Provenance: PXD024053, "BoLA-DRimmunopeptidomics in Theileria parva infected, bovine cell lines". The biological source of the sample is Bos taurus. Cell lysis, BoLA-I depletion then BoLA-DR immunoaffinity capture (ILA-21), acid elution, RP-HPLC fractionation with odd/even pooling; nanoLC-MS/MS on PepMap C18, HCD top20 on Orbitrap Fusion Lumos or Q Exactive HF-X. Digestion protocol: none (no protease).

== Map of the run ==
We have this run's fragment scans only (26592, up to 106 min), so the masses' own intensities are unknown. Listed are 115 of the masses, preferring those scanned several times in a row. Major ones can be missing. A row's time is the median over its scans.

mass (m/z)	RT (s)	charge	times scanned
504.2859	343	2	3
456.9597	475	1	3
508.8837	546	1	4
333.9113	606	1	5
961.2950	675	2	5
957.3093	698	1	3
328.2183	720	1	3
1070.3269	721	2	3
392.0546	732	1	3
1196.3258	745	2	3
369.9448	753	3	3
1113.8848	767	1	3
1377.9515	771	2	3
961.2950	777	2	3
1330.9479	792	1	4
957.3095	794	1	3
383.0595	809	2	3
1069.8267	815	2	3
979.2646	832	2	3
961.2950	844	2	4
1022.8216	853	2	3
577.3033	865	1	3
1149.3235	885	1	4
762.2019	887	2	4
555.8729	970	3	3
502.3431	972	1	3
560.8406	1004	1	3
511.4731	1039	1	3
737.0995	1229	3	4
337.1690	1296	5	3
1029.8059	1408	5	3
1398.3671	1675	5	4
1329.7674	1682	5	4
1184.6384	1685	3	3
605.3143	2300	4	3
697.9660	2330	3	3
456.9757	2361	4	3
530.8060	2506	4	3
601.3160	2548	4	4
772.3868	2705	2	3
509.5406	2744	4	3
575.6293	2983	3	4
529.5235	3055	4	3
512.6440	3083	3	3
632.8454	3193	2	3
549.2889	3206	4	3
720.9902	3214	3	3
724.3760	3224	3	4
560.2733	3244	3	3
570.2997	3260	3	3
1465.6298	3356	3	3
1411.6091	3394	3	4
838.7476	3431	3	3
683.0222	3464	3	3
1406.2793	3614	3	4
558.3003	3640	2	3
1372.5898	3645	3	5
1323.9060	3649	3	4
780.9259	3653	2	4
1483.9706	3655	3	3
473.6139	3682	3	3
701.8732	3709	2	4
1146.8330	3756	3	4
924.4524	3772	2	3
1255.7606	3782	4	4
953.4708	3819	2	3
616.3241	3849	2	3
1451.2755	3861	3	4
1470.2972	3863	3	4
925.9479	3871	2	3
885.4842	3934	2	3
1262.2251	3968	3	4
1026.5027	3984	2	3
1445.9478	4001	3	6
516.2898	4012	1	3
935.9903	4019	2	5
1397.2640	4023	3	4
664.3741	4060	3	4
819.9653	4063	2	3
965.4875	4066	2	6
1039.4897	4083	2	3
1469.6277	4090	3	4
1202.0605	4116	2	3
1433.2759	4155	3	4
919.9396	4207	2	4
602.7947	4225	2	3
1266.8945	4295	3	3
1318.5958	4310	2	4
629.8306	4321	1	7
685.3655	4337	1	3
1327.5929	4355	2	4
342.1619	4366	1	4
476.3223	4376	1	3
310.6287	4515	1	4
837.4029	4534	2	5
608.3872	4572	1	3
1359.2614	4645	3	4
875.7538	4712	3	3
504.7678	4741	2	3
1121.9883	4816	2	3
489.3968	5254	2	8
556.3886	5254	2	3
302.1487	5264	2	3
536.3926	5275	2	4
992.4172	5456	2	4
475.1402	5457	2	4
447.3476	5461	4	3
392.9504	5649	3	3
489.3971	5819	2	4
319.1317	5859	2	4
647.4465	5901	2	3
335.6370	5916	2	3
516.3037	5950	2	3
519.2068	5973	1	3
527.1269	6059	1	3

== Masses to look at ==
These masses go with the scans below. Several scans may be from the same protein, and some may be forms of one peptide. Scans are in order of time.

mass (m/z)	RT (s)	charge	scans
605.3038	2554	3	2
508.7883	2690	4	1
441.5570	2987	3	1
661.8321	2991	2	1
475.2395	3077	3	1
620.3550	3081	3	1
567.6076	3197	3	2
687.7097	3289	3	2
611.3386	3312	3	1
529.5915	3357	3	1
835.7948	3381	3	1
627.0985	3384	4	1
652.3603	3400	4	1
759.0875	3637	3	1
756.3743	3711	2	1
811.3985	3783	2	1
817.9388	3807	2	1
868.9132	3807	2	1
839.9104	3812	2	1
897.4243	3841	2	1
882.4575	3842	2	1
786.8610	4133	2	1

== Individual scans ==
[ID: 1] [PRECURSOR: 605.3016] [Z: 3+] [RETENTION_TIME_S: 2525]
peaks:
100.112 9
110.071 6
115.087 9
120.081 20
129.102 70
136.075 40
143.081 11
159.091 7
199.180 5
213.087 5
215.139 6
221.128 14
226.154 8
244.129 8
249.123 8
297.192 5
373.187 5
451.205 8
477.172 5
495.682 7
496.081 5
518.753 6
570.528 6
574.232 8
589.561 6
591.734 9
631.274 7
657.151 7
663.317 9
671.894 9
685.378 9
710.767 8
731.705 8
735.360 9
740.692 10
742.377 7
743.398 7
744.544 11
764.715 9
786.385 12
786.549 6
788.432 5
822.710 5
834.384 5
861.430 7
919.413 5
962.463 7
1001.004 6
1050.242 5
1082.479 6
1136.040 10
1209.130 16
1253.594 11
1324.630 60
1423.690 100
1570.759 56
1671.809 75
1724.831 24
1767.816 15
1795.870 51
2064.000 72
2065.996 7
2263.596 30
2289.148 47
Peak annotations: no ion series assigned
Suggested sequence: no peptide assigned

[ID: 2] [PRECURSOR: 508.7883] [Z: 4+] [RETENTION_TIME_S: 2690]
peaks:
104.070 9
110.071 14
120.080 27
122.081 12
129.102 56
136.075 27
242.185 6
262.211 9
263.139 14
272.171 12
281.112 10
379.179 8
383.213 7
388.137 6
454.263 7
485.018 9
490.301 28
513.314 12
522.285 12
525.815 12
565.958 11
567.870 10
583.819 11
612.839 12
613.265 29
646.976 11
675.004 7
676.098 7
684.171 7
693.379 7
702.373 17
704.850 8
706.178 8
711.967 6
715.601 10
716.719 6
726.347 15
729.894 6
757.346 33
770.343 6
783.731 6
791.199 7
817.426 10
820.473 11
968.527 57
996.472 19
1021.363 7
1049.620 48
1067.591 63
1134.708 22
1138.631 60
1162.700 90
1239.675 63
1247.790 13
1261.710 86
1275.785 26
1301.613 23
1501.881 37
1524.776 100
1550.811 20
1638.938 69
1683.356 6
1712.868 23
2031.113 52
Peak annotations:
110.07 immonium H
120.08 immonium F
242.19 b2
281.11 y2
379.18 y6 2+
513.31 b4
757.35 y6
1049.62 b9
1134.71 a10
1162.70 b10
1247.79 a11
1275.79 b11
1501.88 b13
1638.94 b14
Suggested sequence: LKRDLKSAHLLPEHIFD
Chance of being right: 99%

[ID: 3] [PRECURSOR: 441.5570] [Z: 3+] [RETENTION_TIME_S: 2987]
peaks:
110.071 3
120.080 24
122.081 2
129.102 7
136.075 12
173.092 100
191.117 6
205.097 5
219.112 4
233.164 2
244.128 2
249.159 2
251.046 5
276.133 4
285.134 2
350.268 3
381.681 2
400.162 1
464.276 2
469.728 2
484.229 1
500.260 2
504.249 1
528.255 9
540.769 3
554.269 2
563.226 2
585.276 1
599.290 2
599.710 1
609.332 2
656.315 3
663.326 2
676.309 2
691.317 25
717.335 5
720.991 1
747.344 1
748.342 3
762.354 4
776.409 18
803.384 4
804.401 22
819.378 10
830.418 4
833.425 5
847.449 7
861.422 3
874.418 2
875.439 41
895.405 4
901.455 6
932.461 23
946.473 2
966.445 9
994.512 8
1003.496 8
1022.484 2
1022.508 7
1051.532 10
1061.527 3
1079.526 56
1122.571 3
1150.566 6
Peak annotations:
110.07 immonium H
120.08 immonium F
136.08 immonium Y
173.09 y2
191.12 internal AF-CO
205.10 internal FG
219.11 internal AF
244.13 b2
276.13 internal AFG
285.13 internal FH
400.16 internal DFH
500.26 a4
528.26 b4
563.23 internal DFHY
663.33 a5
691.32 b5
776.41 a6
804.40 b6
847.45 a7
875.44 b7
932.46 y9
994.51 a8
1022.51 b8
1051.53 a9
1061.53 b9-H2O
1079.53 b9
1122.57 a10
1150.57 b10
Suggested sequence: KDFHYIAFGAPG
Chance of being right: 99%

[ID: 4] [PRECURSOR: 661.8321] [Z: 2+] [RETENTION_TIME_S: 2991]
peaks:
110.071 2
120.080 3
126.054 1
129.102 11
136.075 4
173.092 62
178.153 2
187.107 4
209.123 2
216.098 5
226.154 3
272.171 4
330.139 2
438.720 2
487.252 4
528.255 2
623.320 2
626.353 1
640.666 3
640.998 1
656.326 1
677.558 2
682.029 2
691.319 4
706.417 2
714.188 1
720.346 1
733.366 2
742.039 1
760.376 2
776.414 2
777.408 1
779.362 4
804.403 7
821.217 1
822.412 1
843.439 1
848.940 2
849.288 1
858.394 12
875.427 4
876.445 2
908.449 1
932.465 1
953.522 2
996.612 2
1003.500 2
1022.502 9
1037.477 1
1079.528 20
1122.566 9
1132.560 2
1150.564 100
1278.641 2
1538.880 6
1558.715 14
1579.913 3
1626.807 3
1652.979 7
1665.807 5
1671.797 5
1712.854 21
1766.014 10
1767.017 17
The same neutral mass as scan 3, in a different charge state and at about the same time. Recurring here: that scan's b4, b5, b6, b8, b9, b10, y2 and y9.
Peak annotations:
110.07 immonium H
120.08 immonium F
136.08 immonium Y
173.09 y2
528.26 b4
691.32 b5
804.40 b6
932.47 y9
1022.50 b8
1079.53 b9
1122.57 a10
1132.56 b10-H2O
1150.56 b10
Suggested sequence: KDFHYIAFGAPG
Chance of being right: 99%

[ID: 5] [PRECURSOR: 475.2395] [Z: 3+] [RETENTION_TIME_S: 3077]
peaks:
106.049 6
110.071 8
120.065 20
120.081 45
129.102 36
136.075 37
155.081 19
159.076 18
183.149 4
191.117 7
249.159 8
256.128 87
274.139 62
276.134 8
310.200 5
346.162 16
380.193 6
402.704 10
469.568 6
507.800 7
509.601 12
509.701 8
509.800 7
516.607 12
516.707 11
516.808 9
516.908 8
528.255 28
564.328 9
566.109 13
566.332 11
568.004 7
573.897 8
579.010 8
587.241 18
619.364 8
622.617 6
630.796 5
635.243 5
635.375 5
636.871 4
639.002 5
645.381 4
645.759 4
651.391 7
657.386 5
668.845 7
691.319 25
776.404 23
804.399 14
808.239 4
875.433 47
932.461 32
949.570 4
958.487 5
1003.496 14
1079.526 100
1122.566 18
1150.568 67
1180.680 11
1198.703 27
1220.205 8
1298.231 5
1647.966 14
Relative to scan 4, this peptide measures about 101.05 Da heavier. The peaks in common include that scan's b4, b5, b6, b9 and b10. Moved by the same mass: scan 4's y2 to 274.14 (y3 here).
Peak annotations:
110.07 immonium H
120.07 y1
120.08 immonium F
136.08 immonium Y
155.08 internal PG
159.08 y2-H2O
256.13 y3-H2O
274.14 y3
276.13 internal AFG
346.16 b5 2+
402.70 b6 2+
528.26 b4
691.32 b5
776.40 a6
804.40 b6
875.43 b7
1079.53 b9
1122.57 a10
1150.57 b10
Suggested sequence: KDFHYIAFGAPGT
Chance of being right: 99%

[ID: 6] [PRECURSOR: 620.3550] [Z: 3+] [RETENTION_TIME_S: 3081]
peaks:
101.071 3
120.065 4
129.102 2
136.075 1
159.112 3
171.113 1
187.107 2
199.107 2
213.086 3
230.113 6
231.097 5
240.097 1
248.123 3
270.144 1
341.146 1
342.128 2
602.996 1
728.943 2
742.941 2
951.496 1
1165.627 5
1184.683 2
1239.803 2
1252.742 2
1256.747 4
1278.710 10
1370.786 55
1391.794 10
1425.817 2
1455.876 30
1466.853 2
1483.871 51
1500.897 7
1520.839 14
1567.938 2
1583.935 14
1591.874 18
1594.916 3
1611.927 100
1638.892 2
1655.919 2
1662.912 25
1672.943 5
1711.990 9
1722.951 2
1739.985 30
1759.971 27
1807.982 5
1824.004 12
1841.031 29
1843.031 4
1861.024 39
Peak annotations:
101.07 immonium Q
120.07 y1
159.11 a2
187.11 b2
230.11 y2-H2O
231.10 y2-NH3
248.12 y2
270.14 b3-H2O
1256.75 b11
1370.79 b12
1455.88 a13
1466.85 b13-NH3
1483.87 b13
1583.94 a14
1611.93 b14
1655.92 y14-NH3
1672.94 y14
1711.99 a15
1722.95 b15-NH3
1739.99 b15
Suggested sequence: SVTIFRSRPVINIQQT
Chance of being right: 90%
Likely also present: TPAAEILLTPAREERPP [z=3] - b2 199.11, y8 951.50, y10 1165.63, y11 1278.71, y12 1391.79, y13 1520.84, y14 1591.87, y15 1662.91, y16 1759.97

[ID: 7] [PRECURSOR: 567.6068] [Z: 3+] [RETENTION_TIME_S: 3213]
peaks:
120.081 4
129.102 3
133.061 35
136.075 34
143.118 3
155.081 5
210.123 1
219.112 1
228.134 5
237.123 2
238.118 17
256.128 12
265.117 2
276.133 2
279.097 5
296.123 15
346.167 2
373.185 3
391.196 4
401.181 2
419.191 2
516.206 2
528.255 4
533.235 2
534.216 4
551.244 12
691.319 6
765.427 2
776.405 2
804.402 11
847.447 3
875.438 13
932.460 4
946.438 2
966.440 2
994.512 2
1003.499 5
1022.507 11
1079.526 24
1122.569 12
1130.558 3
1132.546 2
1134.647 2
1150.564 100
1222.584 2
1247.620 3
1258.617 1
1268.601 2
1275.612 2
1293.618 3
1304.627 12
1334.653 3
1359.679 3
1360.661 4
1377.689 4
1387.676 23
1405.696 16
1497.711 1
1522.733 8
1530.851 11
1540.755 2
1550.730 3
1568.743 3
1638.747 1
Against scan 5, this peptide measures about 277.10 Da heavier. Shared peaks include that scan's b4, b5, b6, b7, b9 and b10. Moved by the same mass: that scan's y3 to 551.24 (y5 here).
Peak annotations:
120.08 immonium F
133.06 y1
136.08 immonium Y
155.08 internal PG
219.11 internal AF
237.12 internal TY-CO
238.12 internal PGT-H2O
256.13 internal PGT
265.12 internal TY
276.13 internal AFG
279.10 y2-NH3
296.12 y2
373.19 b3-H2O
391.20 b3
419.19 internal PGTY
528.26 b4
533.24 y5-H2O
534.22 y5-NH3
551.24 y5
691.32 b5
776.41 a6
804.40 b6
847.45 a7
875.44 b7
994.51 a8
1022.51 b8
1079.53 b9
1122.57 a10
1132.55 b10-H2O
1150.56 b10
1247.62 b11
1304.63 b12
1377.69 a13
1387.68 b13-H2O
1405.70 b13
1540.76 a14
1550.73 b14-H2O
1568.74 b14
Suggested sequence: KDFHYIAFGAPGTYN
Chance of being right: 99%

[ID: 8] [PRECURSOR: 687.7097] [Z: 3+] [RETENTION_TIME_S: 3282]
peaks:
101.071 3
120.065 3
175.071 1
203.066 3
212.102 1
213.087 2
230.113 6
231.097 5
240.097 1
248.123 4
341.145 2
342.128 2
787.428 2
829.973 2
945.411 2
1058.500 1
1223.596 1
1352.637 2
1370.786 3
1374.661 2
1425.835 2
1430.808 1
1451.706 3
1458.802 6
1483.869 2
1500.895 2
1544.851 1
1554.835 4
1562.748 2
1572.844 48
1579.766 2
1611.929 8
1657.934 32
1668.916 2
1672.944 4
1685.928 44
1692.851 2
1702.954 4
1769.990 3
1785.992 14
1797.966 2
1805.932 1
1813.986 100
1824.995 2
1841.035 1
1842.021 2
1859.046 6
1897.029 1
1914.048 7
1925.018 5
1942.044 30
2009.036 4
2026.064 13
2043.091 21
Compared with scan 6, this peptide measures about 202.06 Da heavier. Recurring here: scan 6's y1, y2 and y14. Moved by the same mass: that scan's b11 to 1458.80 (b13 here), b12 to 1572.84 (b14 here), b13 to 1685.93 (b15 here), b14 to 1813.99 (b16 here), b15 to 1942.04 (b17 here).
Peak annotations:
101.07 immonium Q
120.07 y1
175.07 a2
203.07 b2
230.11 y2-H2O
231.10 y2-NH3
248.12 y2
1430.81 a13
1458.80 b13
1544.85 a14
1554.84 b14-H2O
1572.84 b14
1657.93 a15
1668.92 b15-NH3
1672.94 y14
1685.93 b15
1785.99 a16
1813.99 b16
1841.04 y16-H2O
1842.02 y16-NH3
1859.05 y16
1914.05 a17
1925.02 b17-NH3
1942.04 b17
Suggested sequence: SDSVTIFRSRPVINIQQT
Chance of being right: 90%

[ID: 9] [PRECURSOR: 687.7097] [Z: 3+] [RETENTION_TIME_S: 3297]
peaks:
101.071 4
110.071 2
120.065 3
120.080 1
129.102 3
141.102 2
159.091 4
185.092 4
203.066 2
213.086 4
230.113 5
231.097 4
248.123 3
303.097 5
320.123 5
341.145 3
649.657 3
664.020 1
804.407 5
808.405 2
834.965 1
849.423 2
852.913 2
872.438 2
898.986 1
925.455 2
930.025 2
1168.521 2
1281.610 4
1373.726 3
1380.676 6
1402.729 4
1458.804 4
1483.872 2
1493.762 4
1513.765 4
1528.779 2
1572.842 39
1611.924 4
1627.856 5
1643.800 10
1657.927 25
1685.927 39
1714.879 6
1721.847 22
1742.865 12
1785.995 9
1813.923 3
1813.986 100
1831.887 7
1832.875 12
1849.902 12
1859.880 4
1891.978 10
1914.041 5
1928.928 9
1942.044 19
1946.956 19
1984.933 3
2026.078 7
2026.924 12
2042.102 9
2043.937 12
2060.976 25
The same precursor as scan 8 and at about the same time. Recurring here: that scan's b2, b13, b14, b15, b16, b17, y1 and y2.
Peak annotations:
101.07 immonium Q
120.07 y1
120.08 immonium F
203.07 b2
230.11 y2-H2O
231.10 y2-NH3
248.12 y2
898.99 b16-NH3 2+
930.03 y16 2+
1458.80 b13
1572.84 b14
1657.93 a15
1685.93 b15
1786.00 a16
1813.99 b16
1914.04 a17
1942.04 b17
Suggested sequence: SDSVTIFRSRPVINIQQT
Chance of being right: 90%
Likely also present: DPQNNLVIFHRGDHVWD [z=3] - b2 213.09, y2 320.12, b3 341.15, y9 1168.52, y10 1281.61, y11 1380.68, y12 1493.76, b14 1643.80, y14 1721.85, b15 1742.87, y15 1849.90, y16 1946.96

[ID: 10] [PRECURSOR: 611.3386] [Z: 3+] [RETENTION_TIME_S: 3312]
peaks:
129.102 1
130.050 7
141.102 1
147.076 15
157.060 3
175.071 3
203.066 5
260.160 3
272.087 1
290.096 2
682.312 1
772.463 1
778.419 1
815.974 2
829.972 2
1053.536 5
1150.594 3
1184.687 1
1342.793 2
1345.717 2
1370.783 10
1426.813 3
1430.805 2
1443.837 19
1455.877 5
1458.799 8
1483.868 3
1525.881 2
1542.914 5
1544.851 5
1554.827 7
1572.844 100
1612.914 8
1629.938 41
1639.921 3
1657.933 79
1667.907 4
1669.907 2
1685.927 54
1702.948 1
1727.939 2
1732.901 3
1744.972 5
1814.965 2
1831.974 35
Against scan 8, the neutral mass is about 229.11 Da lighter. The peaks in common include that scan's b2, b13, b14 and b15. Moved by the same mass: that scan's y14 to 1443.84 (y12 here), y16 to 1629.94 (y14 here).
Peak annotations:
130.05 y1-NH3
147.08 y1
175.07 a2
203.07 b2
260.16 y2
272.09 b3-H2O
290.10 b3
778.42 b14-NH3 2+
1342.79 y11
1345.72 b12
1426.81 y12-NH3
1430.81 a13
1443.84 y12
1458.80 b13
1525.88 y13-NH3
1542.91 y13
1544.85 a14
1554.83 b14-H2O
1572.84 b14
1612.91 y14-NH3
1629.94 y14
1657.93 a15
1667.91 b15-H2O
1685.93 b15
1727.94 y15-NH3
1744.97 y15
Suggested sequence: SDSVTIFRSRPVINIQ
Chance of being right: 99%

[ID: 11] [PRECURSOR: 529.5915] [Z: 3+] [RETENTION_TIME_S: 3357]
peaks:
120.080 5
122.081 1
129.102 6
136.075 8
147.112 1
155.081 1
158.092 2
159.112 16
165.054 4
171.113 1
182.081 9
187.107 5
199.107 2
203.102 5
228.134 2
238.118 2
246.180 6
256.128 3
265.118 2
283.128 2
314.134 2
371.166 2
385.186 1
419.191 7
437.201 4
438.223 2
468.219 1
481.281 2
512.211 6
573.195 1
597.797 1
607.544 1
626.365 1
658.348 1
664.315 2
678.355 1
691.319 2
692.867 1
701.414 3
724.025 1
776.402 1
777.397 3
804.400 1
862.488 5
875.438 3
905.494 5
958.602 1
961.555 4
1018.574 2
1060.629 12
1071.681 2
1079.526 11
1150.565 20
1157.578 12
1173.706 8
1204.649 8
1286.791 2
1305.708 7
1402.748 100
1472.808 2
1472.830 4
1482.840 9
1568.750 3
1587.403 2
Relative to scan 7, the neutral mass is about 114.05 Da lighter. Shared peaks include scan 7's b5, b6, b7, b9 and b10. Moved by the same mass: that scan's y2 to 182.08 (y1 here), y5 to 437.20 (y4 here).
Peak annotations:
120.08 immonium F
136.08 immonium Y
182.08 y1
238.12 internal PGT-H2O
256.13 internal PGT
265.12 y2-H2O
283.13 y2
419.19 y4-H2O
437.20 y4
438.22 b7 2+
691.32 b5
776.40 a6
804.40 b6
875.44 b7
1079.53 b9
1150.57 b10
Suggested sequence: KDFHYIAFGAPGTY
Chance of being right: 99%

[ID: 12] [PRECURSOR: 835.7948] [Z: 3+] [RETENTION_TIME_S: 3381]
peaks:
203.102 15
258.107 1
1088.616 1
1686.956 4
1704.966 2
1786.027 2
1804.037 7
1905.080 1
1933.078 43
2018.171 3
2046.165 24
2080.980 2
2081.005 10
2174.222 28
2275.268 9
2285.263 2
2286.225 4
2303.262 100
Peak annotations:
203.10 y2
258.11 internal QE
1686.96 b15-H2O
1704.97 b15
1786.03 b16-H2O
1804.04 b16
1905.08 a17
1933.08 b17
2018.17 a18
2046.17 b18
2174.22 b19
2275.27 a20
2285.26 b20-H2O
2286.23 b20-NH3
2303.26 b20
Suggested sequence: ENIRDKLRPIPITASVEIQEPS
Chance of being right: 90%

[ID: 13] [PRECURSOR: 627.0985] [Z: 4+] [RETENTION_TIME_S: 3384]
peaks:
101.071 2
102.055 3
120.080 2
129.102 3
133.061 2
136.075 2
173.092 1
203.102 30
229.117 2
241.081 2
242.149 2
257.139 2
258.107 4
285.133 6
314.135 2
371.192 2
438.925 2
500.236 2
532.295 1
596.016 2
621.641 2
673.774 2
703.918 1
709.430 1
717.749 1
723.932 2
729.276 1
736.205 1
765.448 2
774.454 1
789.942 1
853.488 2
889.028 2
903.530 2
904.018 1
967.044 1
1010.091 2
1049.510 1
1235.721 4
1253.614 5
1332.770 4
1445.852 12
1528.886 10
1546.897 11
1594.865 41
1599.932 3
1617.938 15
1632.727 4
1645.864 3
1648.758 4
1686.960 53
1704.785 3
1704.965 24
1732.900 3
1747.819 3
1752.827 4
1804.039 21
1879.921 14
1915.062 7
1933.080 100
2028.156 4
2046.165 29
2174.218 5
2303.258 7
Same neutral mass as scan 12, at another charge and at about the same time. Shared peaks include that scan's b15, b16, b17, b18, b19, b20 and y2.
Peak annotations:
101.07 immonium Q
102.06 a1
173.09 internal TA
203.10 y2
229.12 internal VE
242.15 internal IQ
257.14 b4 2+
258.11 internal QE
314.14 y3-H2O
371.19 internal EIQ
500.24 internal EIQE
967.04 b17 2+
1235.72 b10
1253.61 y12-NH3
1332.77 b11
1445.85 b12
1528.89 b13-H2O
1546.90 b13
1599.93 b14-H2O
1617.94 b14
1686.96 b15-H2O
1704.97 b15
1804.04 b16
1915.06 b17-H2O
1933.08 b17
2028.16 b18-H2O
2046.17 b18
2174.22 b19
2303.26 b20
Suggested sequence: ENIRDKLRPIPITASVEIQEPS
Chance of being right: 99%

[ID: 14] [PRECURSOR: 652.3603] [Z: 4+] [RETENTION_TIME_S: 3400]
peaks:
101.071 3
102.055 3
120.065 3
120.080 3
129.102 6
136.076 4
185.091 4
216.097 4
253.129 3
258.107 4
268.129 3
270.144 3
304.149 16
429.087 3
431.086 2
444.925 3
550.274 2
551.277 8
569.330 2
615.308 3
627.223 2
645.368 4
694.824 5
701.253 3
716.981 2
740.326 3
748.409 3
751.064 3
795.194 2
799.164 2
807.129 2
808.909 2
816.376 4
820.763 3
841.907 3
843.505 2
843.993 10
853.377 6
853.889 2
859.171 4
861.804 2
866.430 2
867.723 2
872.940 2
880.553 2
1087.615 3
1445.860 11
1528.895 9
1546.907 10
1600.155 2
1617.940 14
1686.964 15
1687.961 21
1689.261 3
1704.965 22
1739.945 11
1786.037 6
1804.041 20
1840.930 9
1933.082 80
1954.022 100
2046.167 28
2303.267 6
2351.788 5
Against scan 13, this peptide measures about 101.05 Da heavier. The peaks in common include scan 13's b12, b13, b14, b15, b16, b17, b18 and b20. Moved by the same mass: that scan's y2 to 304.15 (y3 here).
Peak annotations:
101.07 immonium Q
102.06 a1
120.07 y1
185.09 internal PS
216.10 a2
258.11 internal QE
304.15 y3
444.93 b11 3+
569.33 internal PITASV
1087.62 b19 2+
1445.86 b12
1528.90 b13-H2O
1546.91 b13
1617.94 b14
1686.96 b15-H2O
1687.96 b15-H2O isotope
1704.97 b15
1786.04 b16-H2O
1804.04 b16
1933.08 b17
2046.17 b18
2303.27 b20
Suggested sequence: ENIRDKLRPIPITASVEIQEPST
Chance of being right: 99%

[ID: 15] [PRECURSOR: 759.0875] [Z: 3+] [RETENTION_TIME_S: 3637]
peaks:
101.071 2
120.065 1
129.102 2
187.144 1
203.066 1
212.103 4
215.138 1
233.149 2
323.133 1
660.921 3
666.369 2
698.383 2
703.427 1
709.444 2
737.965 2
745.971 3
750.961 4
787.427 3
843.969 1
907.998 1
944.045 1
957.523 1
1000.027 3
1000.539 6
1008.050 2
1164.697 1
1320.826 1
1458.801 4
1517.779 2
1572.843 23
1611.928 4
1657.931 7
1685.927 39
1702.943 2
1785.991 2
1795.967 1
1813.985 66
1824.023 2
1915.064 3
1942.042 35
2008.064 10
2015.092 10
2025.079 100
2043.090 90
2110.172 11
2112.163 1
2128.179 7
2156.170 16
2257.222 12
Against scan 8, this peptide measures about 214.13 Da heavier. The peaks in common include scan 8's b2, b13, b14, b15, b16, b17 and y1.
Peak annotations:
101.07 immonium Q
120.07 y1
203.07 b2
215.14 y2-H2O
233.15 y2
944.05 y16 2+
1458.80 b13
1572.84 b14
1657.93 a15
1685.93 b15
1785.99 a16
1795.97 b16-H2O
1813.99 b16
1942.04 b17
2015.09 a18
2025.08 b18-H2O
2043.09 b18
2128.18 a19
2156.17 b19
Suggested sequence: SDSVTIFRSRPVINIQQTIT
Chance of being right: 90%

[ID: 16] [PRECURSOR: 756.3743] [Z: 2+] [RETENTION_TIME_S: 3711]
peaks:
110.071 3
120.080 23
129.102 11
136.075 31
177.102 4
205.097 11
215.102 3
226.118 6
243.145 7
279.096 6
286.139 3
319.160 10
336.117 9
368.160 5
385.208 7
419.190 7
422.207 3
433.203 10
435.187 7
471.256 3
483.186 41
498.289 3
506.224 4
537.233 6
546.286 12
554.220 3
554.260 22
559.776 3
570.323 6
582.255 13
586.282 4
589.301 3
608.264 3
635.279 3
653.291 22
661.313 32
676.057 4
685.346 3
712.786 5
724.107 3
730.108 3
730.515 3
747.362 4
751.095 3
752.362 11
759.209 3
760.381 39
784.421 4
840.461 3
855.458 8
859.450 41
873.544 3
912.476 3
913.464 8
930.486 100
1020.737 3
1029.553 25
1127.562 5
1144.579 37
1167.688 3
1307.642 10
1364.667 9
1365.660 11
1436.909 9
Peak annotations:
120.08 immonium F
136.08 immonium Y
177.10 a2
205.10 b2
215.10 internal DV
243.15 internal NK
279.10 internal YD
286.14 internal DVA
319.16 y3
336.12 internal GYD
368.16 b3
385.21 internal DVAV
433.20 y4
435.19 internal GYDV
471.26 internal DLNK
483.19 b4
546.29 y5
554.26 a5
582.26 b5
635.28 b6-H2O
653.29 b6
661.31 y6
747.36 parent-H2O 2+
752.36 b7
760.38 y7
859.45 y8
912.48 y9-H2O
913.46 y9-NH3
930.49 y9
1029.55 y10
1127.56 y11-NH3
1144.58 y11
1307.64 y12
1364.67 y13
1365.66 y13 isotope
Suggested sequence: FGYDVAVVDLNKDG
Chance of being right: 99%

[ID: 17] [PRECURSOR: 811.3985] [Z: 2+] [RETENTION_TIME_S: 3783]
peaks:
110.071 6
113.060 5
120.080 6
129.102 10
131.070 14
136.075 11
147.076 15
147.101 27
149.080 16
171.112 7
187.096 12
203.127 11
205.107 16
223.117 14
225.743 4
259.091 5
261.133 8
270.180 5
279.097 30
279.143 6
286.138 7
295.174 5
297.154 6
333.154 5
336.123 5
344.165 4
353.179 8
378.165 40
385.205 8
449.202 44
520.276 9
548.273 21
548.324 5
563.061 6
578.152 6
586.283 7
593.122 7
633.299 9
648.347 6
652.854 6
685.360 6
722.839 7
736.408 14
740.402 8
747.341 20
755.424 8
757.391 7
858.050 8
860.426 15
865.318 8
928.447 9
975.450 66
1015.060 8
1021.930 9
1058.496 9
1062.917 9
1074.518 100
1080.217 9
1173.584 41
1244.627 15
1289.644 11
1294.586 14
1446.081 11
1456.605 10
Peak annotations:
136.08 immonium Y
147.08 y1
171.11 internal VA
270.18 internal VAV
279.10 b2
286.14 internal DVA
333.15 y2
378.17 b3
385.21 internal DVAV
449.20 b4
520.28 a5
548.27 b5
633.30 y5
747.34 y6
860.43 y7
975.45 y8
1074.52 y9
1173.58 y10
1244.63 y11
1289.64 b12
Suggested sequence: YDVAVVDLNKDGWQ
Chance of being right: 99%

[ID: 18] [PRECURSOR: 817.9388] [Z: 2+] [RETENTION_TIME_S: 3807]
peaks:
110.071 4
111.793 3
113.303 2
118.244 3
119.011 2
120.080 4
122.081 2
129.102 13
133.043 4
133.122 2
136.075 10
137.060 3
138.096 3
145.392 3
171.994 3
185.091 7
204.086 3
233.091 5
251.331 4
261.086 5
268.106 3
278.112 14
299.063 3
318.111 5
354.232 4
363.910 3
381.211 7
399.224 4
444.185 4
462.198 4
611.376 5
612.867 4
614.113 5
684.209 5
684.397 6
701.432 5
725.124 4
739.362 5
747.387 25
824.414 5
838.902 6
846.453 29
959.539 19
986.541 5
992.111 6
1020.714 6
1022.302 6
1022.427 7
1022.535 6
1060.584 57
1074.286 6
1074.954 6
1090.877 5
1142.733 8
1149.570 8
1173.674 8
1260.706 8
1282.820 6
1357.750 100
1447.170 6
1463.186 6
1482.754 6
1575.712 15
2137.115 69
Peak annotations:
129.10 y1-H2O
136.08 immonium Y
185.09 internal PS
261.09 b2-NH3
278.11 b2
399.22 internal PSIT
444.19 b4-H2O
462.20 b4
611.38 internal PSITIV
747.39 y7
846.45 y8
959.54 y9
1060.58 y10
1173.67 y11
1260.71 y12
1357.75 y13
Suggested sequence: YNPSITIVGTLEAEK
Chance of being right: 99%

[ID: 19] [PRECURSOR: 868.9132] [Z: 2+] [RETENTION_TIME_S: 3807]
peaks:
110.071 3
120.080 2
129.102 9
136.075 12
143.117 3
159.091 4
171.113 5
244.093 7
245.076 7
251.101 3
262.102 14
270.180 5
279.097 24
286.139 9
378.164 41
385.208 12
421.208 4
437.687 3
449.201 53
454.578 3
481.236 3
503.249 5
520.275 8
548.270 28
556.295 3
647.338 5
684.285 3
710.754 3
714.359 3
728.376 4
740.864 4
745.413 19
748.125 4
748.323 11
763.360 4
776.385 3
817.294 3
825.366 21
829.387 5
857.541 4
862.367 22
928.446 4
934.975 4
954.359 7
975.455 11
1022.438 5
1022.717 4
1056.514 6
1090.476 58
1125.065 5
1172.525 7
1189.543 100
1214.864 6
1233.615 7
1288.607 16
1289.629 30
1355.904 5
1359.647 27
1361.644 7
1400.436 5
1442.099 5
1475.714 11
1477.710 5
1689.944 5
Against scan 17, this peptide measures about 115.03 Da heavier. Recurring here: that scan's b2, b3, b4, b5 and b12. Moved by the same mass: scan 17's y1 to 262.10 (y2 here), y5 to 748.32 (y6 here), y6 to 862.37 (y7 here), y7 to 975.46 (y8 here), y8 to 1090.48 (y9 here).
Peak annotations:
136.08 immonium Y
143.12 internal VA-CO
159.09 immonium W
171.11 internal VA
244.09 y2-H2O
245.08 y2-NH3
251.10 a2
262.10 y2
270.18 internal VAV
279.10 b2
286.14 internal DVA
378.16 b3
385.21 internal DVAV
421.21 a4
449.20 b4
520.28 a5
548.27 b5
647.34 b6
748.32 y6
862.37 y7
975.46 y8
1090.48 y9
1172.53 y10-NH3
1189.54 y10
1288.61 y11
1289.63 b12
1359.65 y12
1475.71 b13
Suggested sequence: YDVAVVDLNKDGWQD
Chance of being right: 99%

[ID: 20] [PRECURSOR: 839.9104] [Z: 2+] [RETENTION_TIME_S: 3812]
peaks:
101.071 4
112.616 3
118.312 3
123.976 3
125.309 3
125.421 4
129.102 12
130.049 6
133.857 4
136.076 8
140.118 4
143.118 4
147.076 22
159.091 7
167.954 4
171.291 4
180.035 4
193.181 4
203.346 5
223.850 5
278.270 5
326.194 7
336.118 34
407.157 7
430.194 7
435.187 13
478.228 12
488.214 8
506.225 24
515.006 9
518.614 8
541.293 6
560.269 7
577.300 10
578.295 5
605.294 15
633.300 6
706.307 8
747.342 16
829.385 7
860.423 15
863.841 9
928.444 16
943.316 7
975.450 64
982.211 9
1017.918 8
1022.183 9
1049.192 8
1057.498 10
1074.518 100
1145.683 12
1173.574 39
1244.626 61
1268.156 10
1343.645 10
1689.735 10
Compared with scan 17, this peptide measures about 57.02 Da heavier. Shared peaks include that scan's y1, y5, y6, y7, y8, y9, y10 and y11. Moved by the same mass: scan 17's b2 to 336.12 (b3 here), b3 to 435.19 (b4 here), b4 to 506.23 (b5 here), b5 to 605.29 (b6 here).
Peak annotations:
101.07 immonium Q
130.05 y1-NH3
136.08 immonium Y
147.08 y1
159.09 immonium W
336.12 b3
435.19 b4
478.23 a5
488.21 b5-H2O
506.23 b5
577.30 a6
578.30 y10-H2O 2+
605.29 b6
633.30 y5
747.34 y6
860.42 y7
975.45 y8
1057.50 y9-NH3
1074.52 y9
1173.57 y10
1244.63 y11
Suggested sequence: GYDVAVVDLNKDGWQ
Chance of being right: 99%

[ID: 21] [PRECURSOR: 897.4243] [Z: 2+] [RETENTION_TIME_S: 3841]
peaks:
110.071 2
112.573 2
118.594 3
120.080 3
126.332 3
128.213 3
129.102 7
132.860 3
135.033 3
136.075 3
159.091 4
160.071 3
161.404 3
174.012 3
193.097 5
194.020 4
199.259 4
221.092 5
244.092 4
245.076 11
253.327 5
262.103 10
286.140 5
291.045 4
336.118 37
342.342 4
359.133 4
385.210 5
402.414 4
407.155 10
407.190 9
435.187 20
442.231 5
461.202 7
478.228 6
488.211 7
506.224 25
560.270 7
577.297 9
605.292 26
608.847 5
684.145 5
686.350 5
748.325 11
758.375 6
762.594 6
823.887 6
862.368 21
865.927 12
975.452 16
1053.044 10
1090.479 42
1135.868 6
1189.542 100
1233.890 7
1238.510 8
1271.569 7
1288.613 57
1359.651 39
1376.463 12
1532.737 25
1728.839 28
Relative to scan 19, the neutral mass is about 57.02 Da heavier. Shared peaks include scan 19's y2, y6, y7, y8, y9, y10, y11 and y12. Shifted by that mass: scan 19's b2 to 336.12 (b3 here), b3 to 435.19 (b4 here), b4 to 506.22 (b5 here), b5 to 605.29 (b6 here), b13 to 1532.74 (b14 here).
Peak annotations:
136.08 immonium Y
159.09 immonium W
193.10 a2
221.09 b2
244.09 y2-H2O
245.08 y2-NH3
262.10 y2
286.14 internal DVA
336.12 b3
359.13 internal DGW
385.21 internal DVAV
407.19 a4
435.19 b4
442.23 internal VDLN
478.23 a5
488.21 b5-H2O
506.22 b5
577.30 a6
605.29 b6
686.35 b7-H2O
748.33 y6
862.37 y7
975.45 y8
1090.48 y9
1189.54 y10
1288.61 y11
1359.65 y12
1532.74 b14
Suggested sequence: GYDVAVVDLNKDGWQD
Chance of being right: 99%

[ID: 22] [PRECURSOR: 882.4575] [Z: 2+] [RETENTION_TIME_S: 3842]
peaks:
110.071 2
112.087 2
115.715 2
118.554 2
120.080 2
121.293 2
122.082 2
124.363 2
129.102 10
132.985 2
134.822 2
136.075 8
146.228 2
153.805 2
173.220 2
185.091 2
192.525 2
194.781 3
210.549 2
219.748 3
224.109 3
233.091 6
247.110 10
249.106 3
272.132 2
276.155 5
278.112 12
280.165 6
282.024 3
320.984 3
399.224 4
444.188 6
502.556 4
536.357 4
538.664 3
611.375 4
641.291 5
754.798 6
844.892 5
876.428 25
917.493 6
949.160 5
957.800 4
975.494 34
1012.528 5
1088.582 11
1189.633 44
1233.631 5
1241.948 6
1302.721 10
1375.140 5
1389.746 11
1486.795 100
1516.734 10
Relative to scan 18, the neutral mass is about 129.04 Da heavier. Recurring here: that scan's b2. Shifted by that mass: that scan's y7 to 876.43 (y8 here), y8 to 975.49 (y9 here), y9 to 1088.58 (y10 here), y10 to 1189.63 (y11 here), y11 to 1302.72 (y12 here).
Peak annotations:
136.08 immonium Y
185.09 internal PS
276.16 y2
278.11 b2
399.22 internal PSIT
444.19 b4-H2O
611.38 internal PSITIV
876.43 y8
975.49 y9
1088.58 y10
1189.63 y11
1302.72 y12
1389.75 y13
1486.80 y14
Suggested sequence: YNPSITIVGTLEAEKE
Chance of being right: 99%

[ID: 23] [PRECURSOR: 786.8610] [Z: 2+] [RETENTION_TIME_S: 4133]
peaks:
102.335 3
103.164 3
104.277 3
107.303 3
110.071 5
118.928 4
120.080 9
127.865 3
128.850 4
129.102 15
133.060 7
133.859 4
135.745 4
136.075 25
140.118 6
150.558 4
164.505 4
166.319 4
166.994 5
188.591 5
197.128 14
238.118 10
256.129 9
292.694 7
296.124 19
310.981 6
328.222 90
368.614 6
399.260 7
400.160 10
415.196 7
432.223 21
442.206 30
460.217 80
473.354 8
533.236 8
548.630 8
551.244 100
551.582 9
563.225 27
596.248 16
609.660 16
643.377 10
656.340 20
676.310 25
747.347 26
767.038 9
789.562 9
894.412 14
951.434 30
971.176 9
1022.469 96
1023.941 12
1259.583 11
Relative to scan 7, this peptide measures about 128.09 Da lighter. The peaks in common include that scan's y1, y2 and y5. Moved by the same mass: that scan's b4 to 400.16 (b3 here), b5 to 563.23 (b4 here), b6 to 676.31 (b5 here), b7 to 747.35 (b6 here), b8 to 894.41 (b7 here).
Peak annotations:
110.07 immonium H
120.08 immonium F
133.06 y1
136.08 immonium Y
238.12 internal PGT-H2O
256.13 internal PGT
296.12 y2
400.16 b3
533.24 y5-H2O
551.24 y5
563.23 b4
676.31 b5
747.35 b6
894.41 b7
951.43 b8
1022.47 b9
1259.58 b12-H2O
Suggested sequence: DFHYIAFGAPGTYN
Chance of being right: 99%

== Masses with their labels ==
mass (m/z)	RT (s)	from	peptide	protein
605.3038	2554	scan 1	unknown	-
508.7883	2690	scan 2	LKRDLKSAHLLPEHIFD	ITGA6
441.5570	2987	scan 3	KDFHYIAFGAPG	ITGA6
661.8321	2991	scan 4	KDFHYIAFGAPG	ITGA6
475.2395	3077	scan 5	KDFHYIAFGAPGT	ITGA6
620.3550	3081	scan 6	SVTIFRSRPVINIQQT	ITGA6
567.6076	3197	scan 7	KDFHYIAFGAPGTYN	ITGA6
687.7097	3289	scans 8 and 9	SDSVTIFRSRPVINIQQT	ITGA6
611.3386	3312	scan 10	SDSVTIFRSRPVINIQ	ITGA6
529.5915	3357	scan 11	KDFHYIAFGAPGTY	ITGA6
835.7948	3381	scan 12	ENIRDKLRPIPITASVEIQEPS	ITGA6
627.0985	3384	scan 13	ENIRDKLRPIPITASVEIQEPS	ITGA6
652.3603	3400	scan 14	ENIRDKLRPIPITASVEIQEPST	ITGA6
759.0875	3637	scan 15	SDSVTIFRSRPVINIQQTIT	ITGA6
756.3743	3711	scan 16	FGYDVAVVDLNKDG	ITGA6
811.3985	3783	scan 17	YDVAVVDLNKDGWQ	ITGA6
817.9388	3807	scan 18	YNPSITIVGTLEAEK	ITGA6
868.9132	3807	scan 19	YDVAVVDLNKDGWQD	ITGA6
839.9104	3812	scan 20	GYDVAVVDLNKDGWQ	ITGA6
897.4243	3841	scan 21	GYDVAVVDLNKDGWQD	ITGA6
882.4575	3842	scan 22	YNPSITIVGTLEAEKE	ITGA6
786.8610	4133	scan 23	DFHYIAFGAPGTYN	ITGA6

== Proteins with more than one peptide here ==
- Scans 2, 3, 4, 5, 6, 7, 8, 9, 10, 11, 12, 13, 14, 15, 16, 17, 18, 19, 20, 21, 22 and 23: 19 peptides of Integrin alpha-6 (ITGA6, E1BFQ6). These scans cover residues 198-212, 331-347, 355-371, 495-514, 551-566 and 610-632 of its 1130 residues.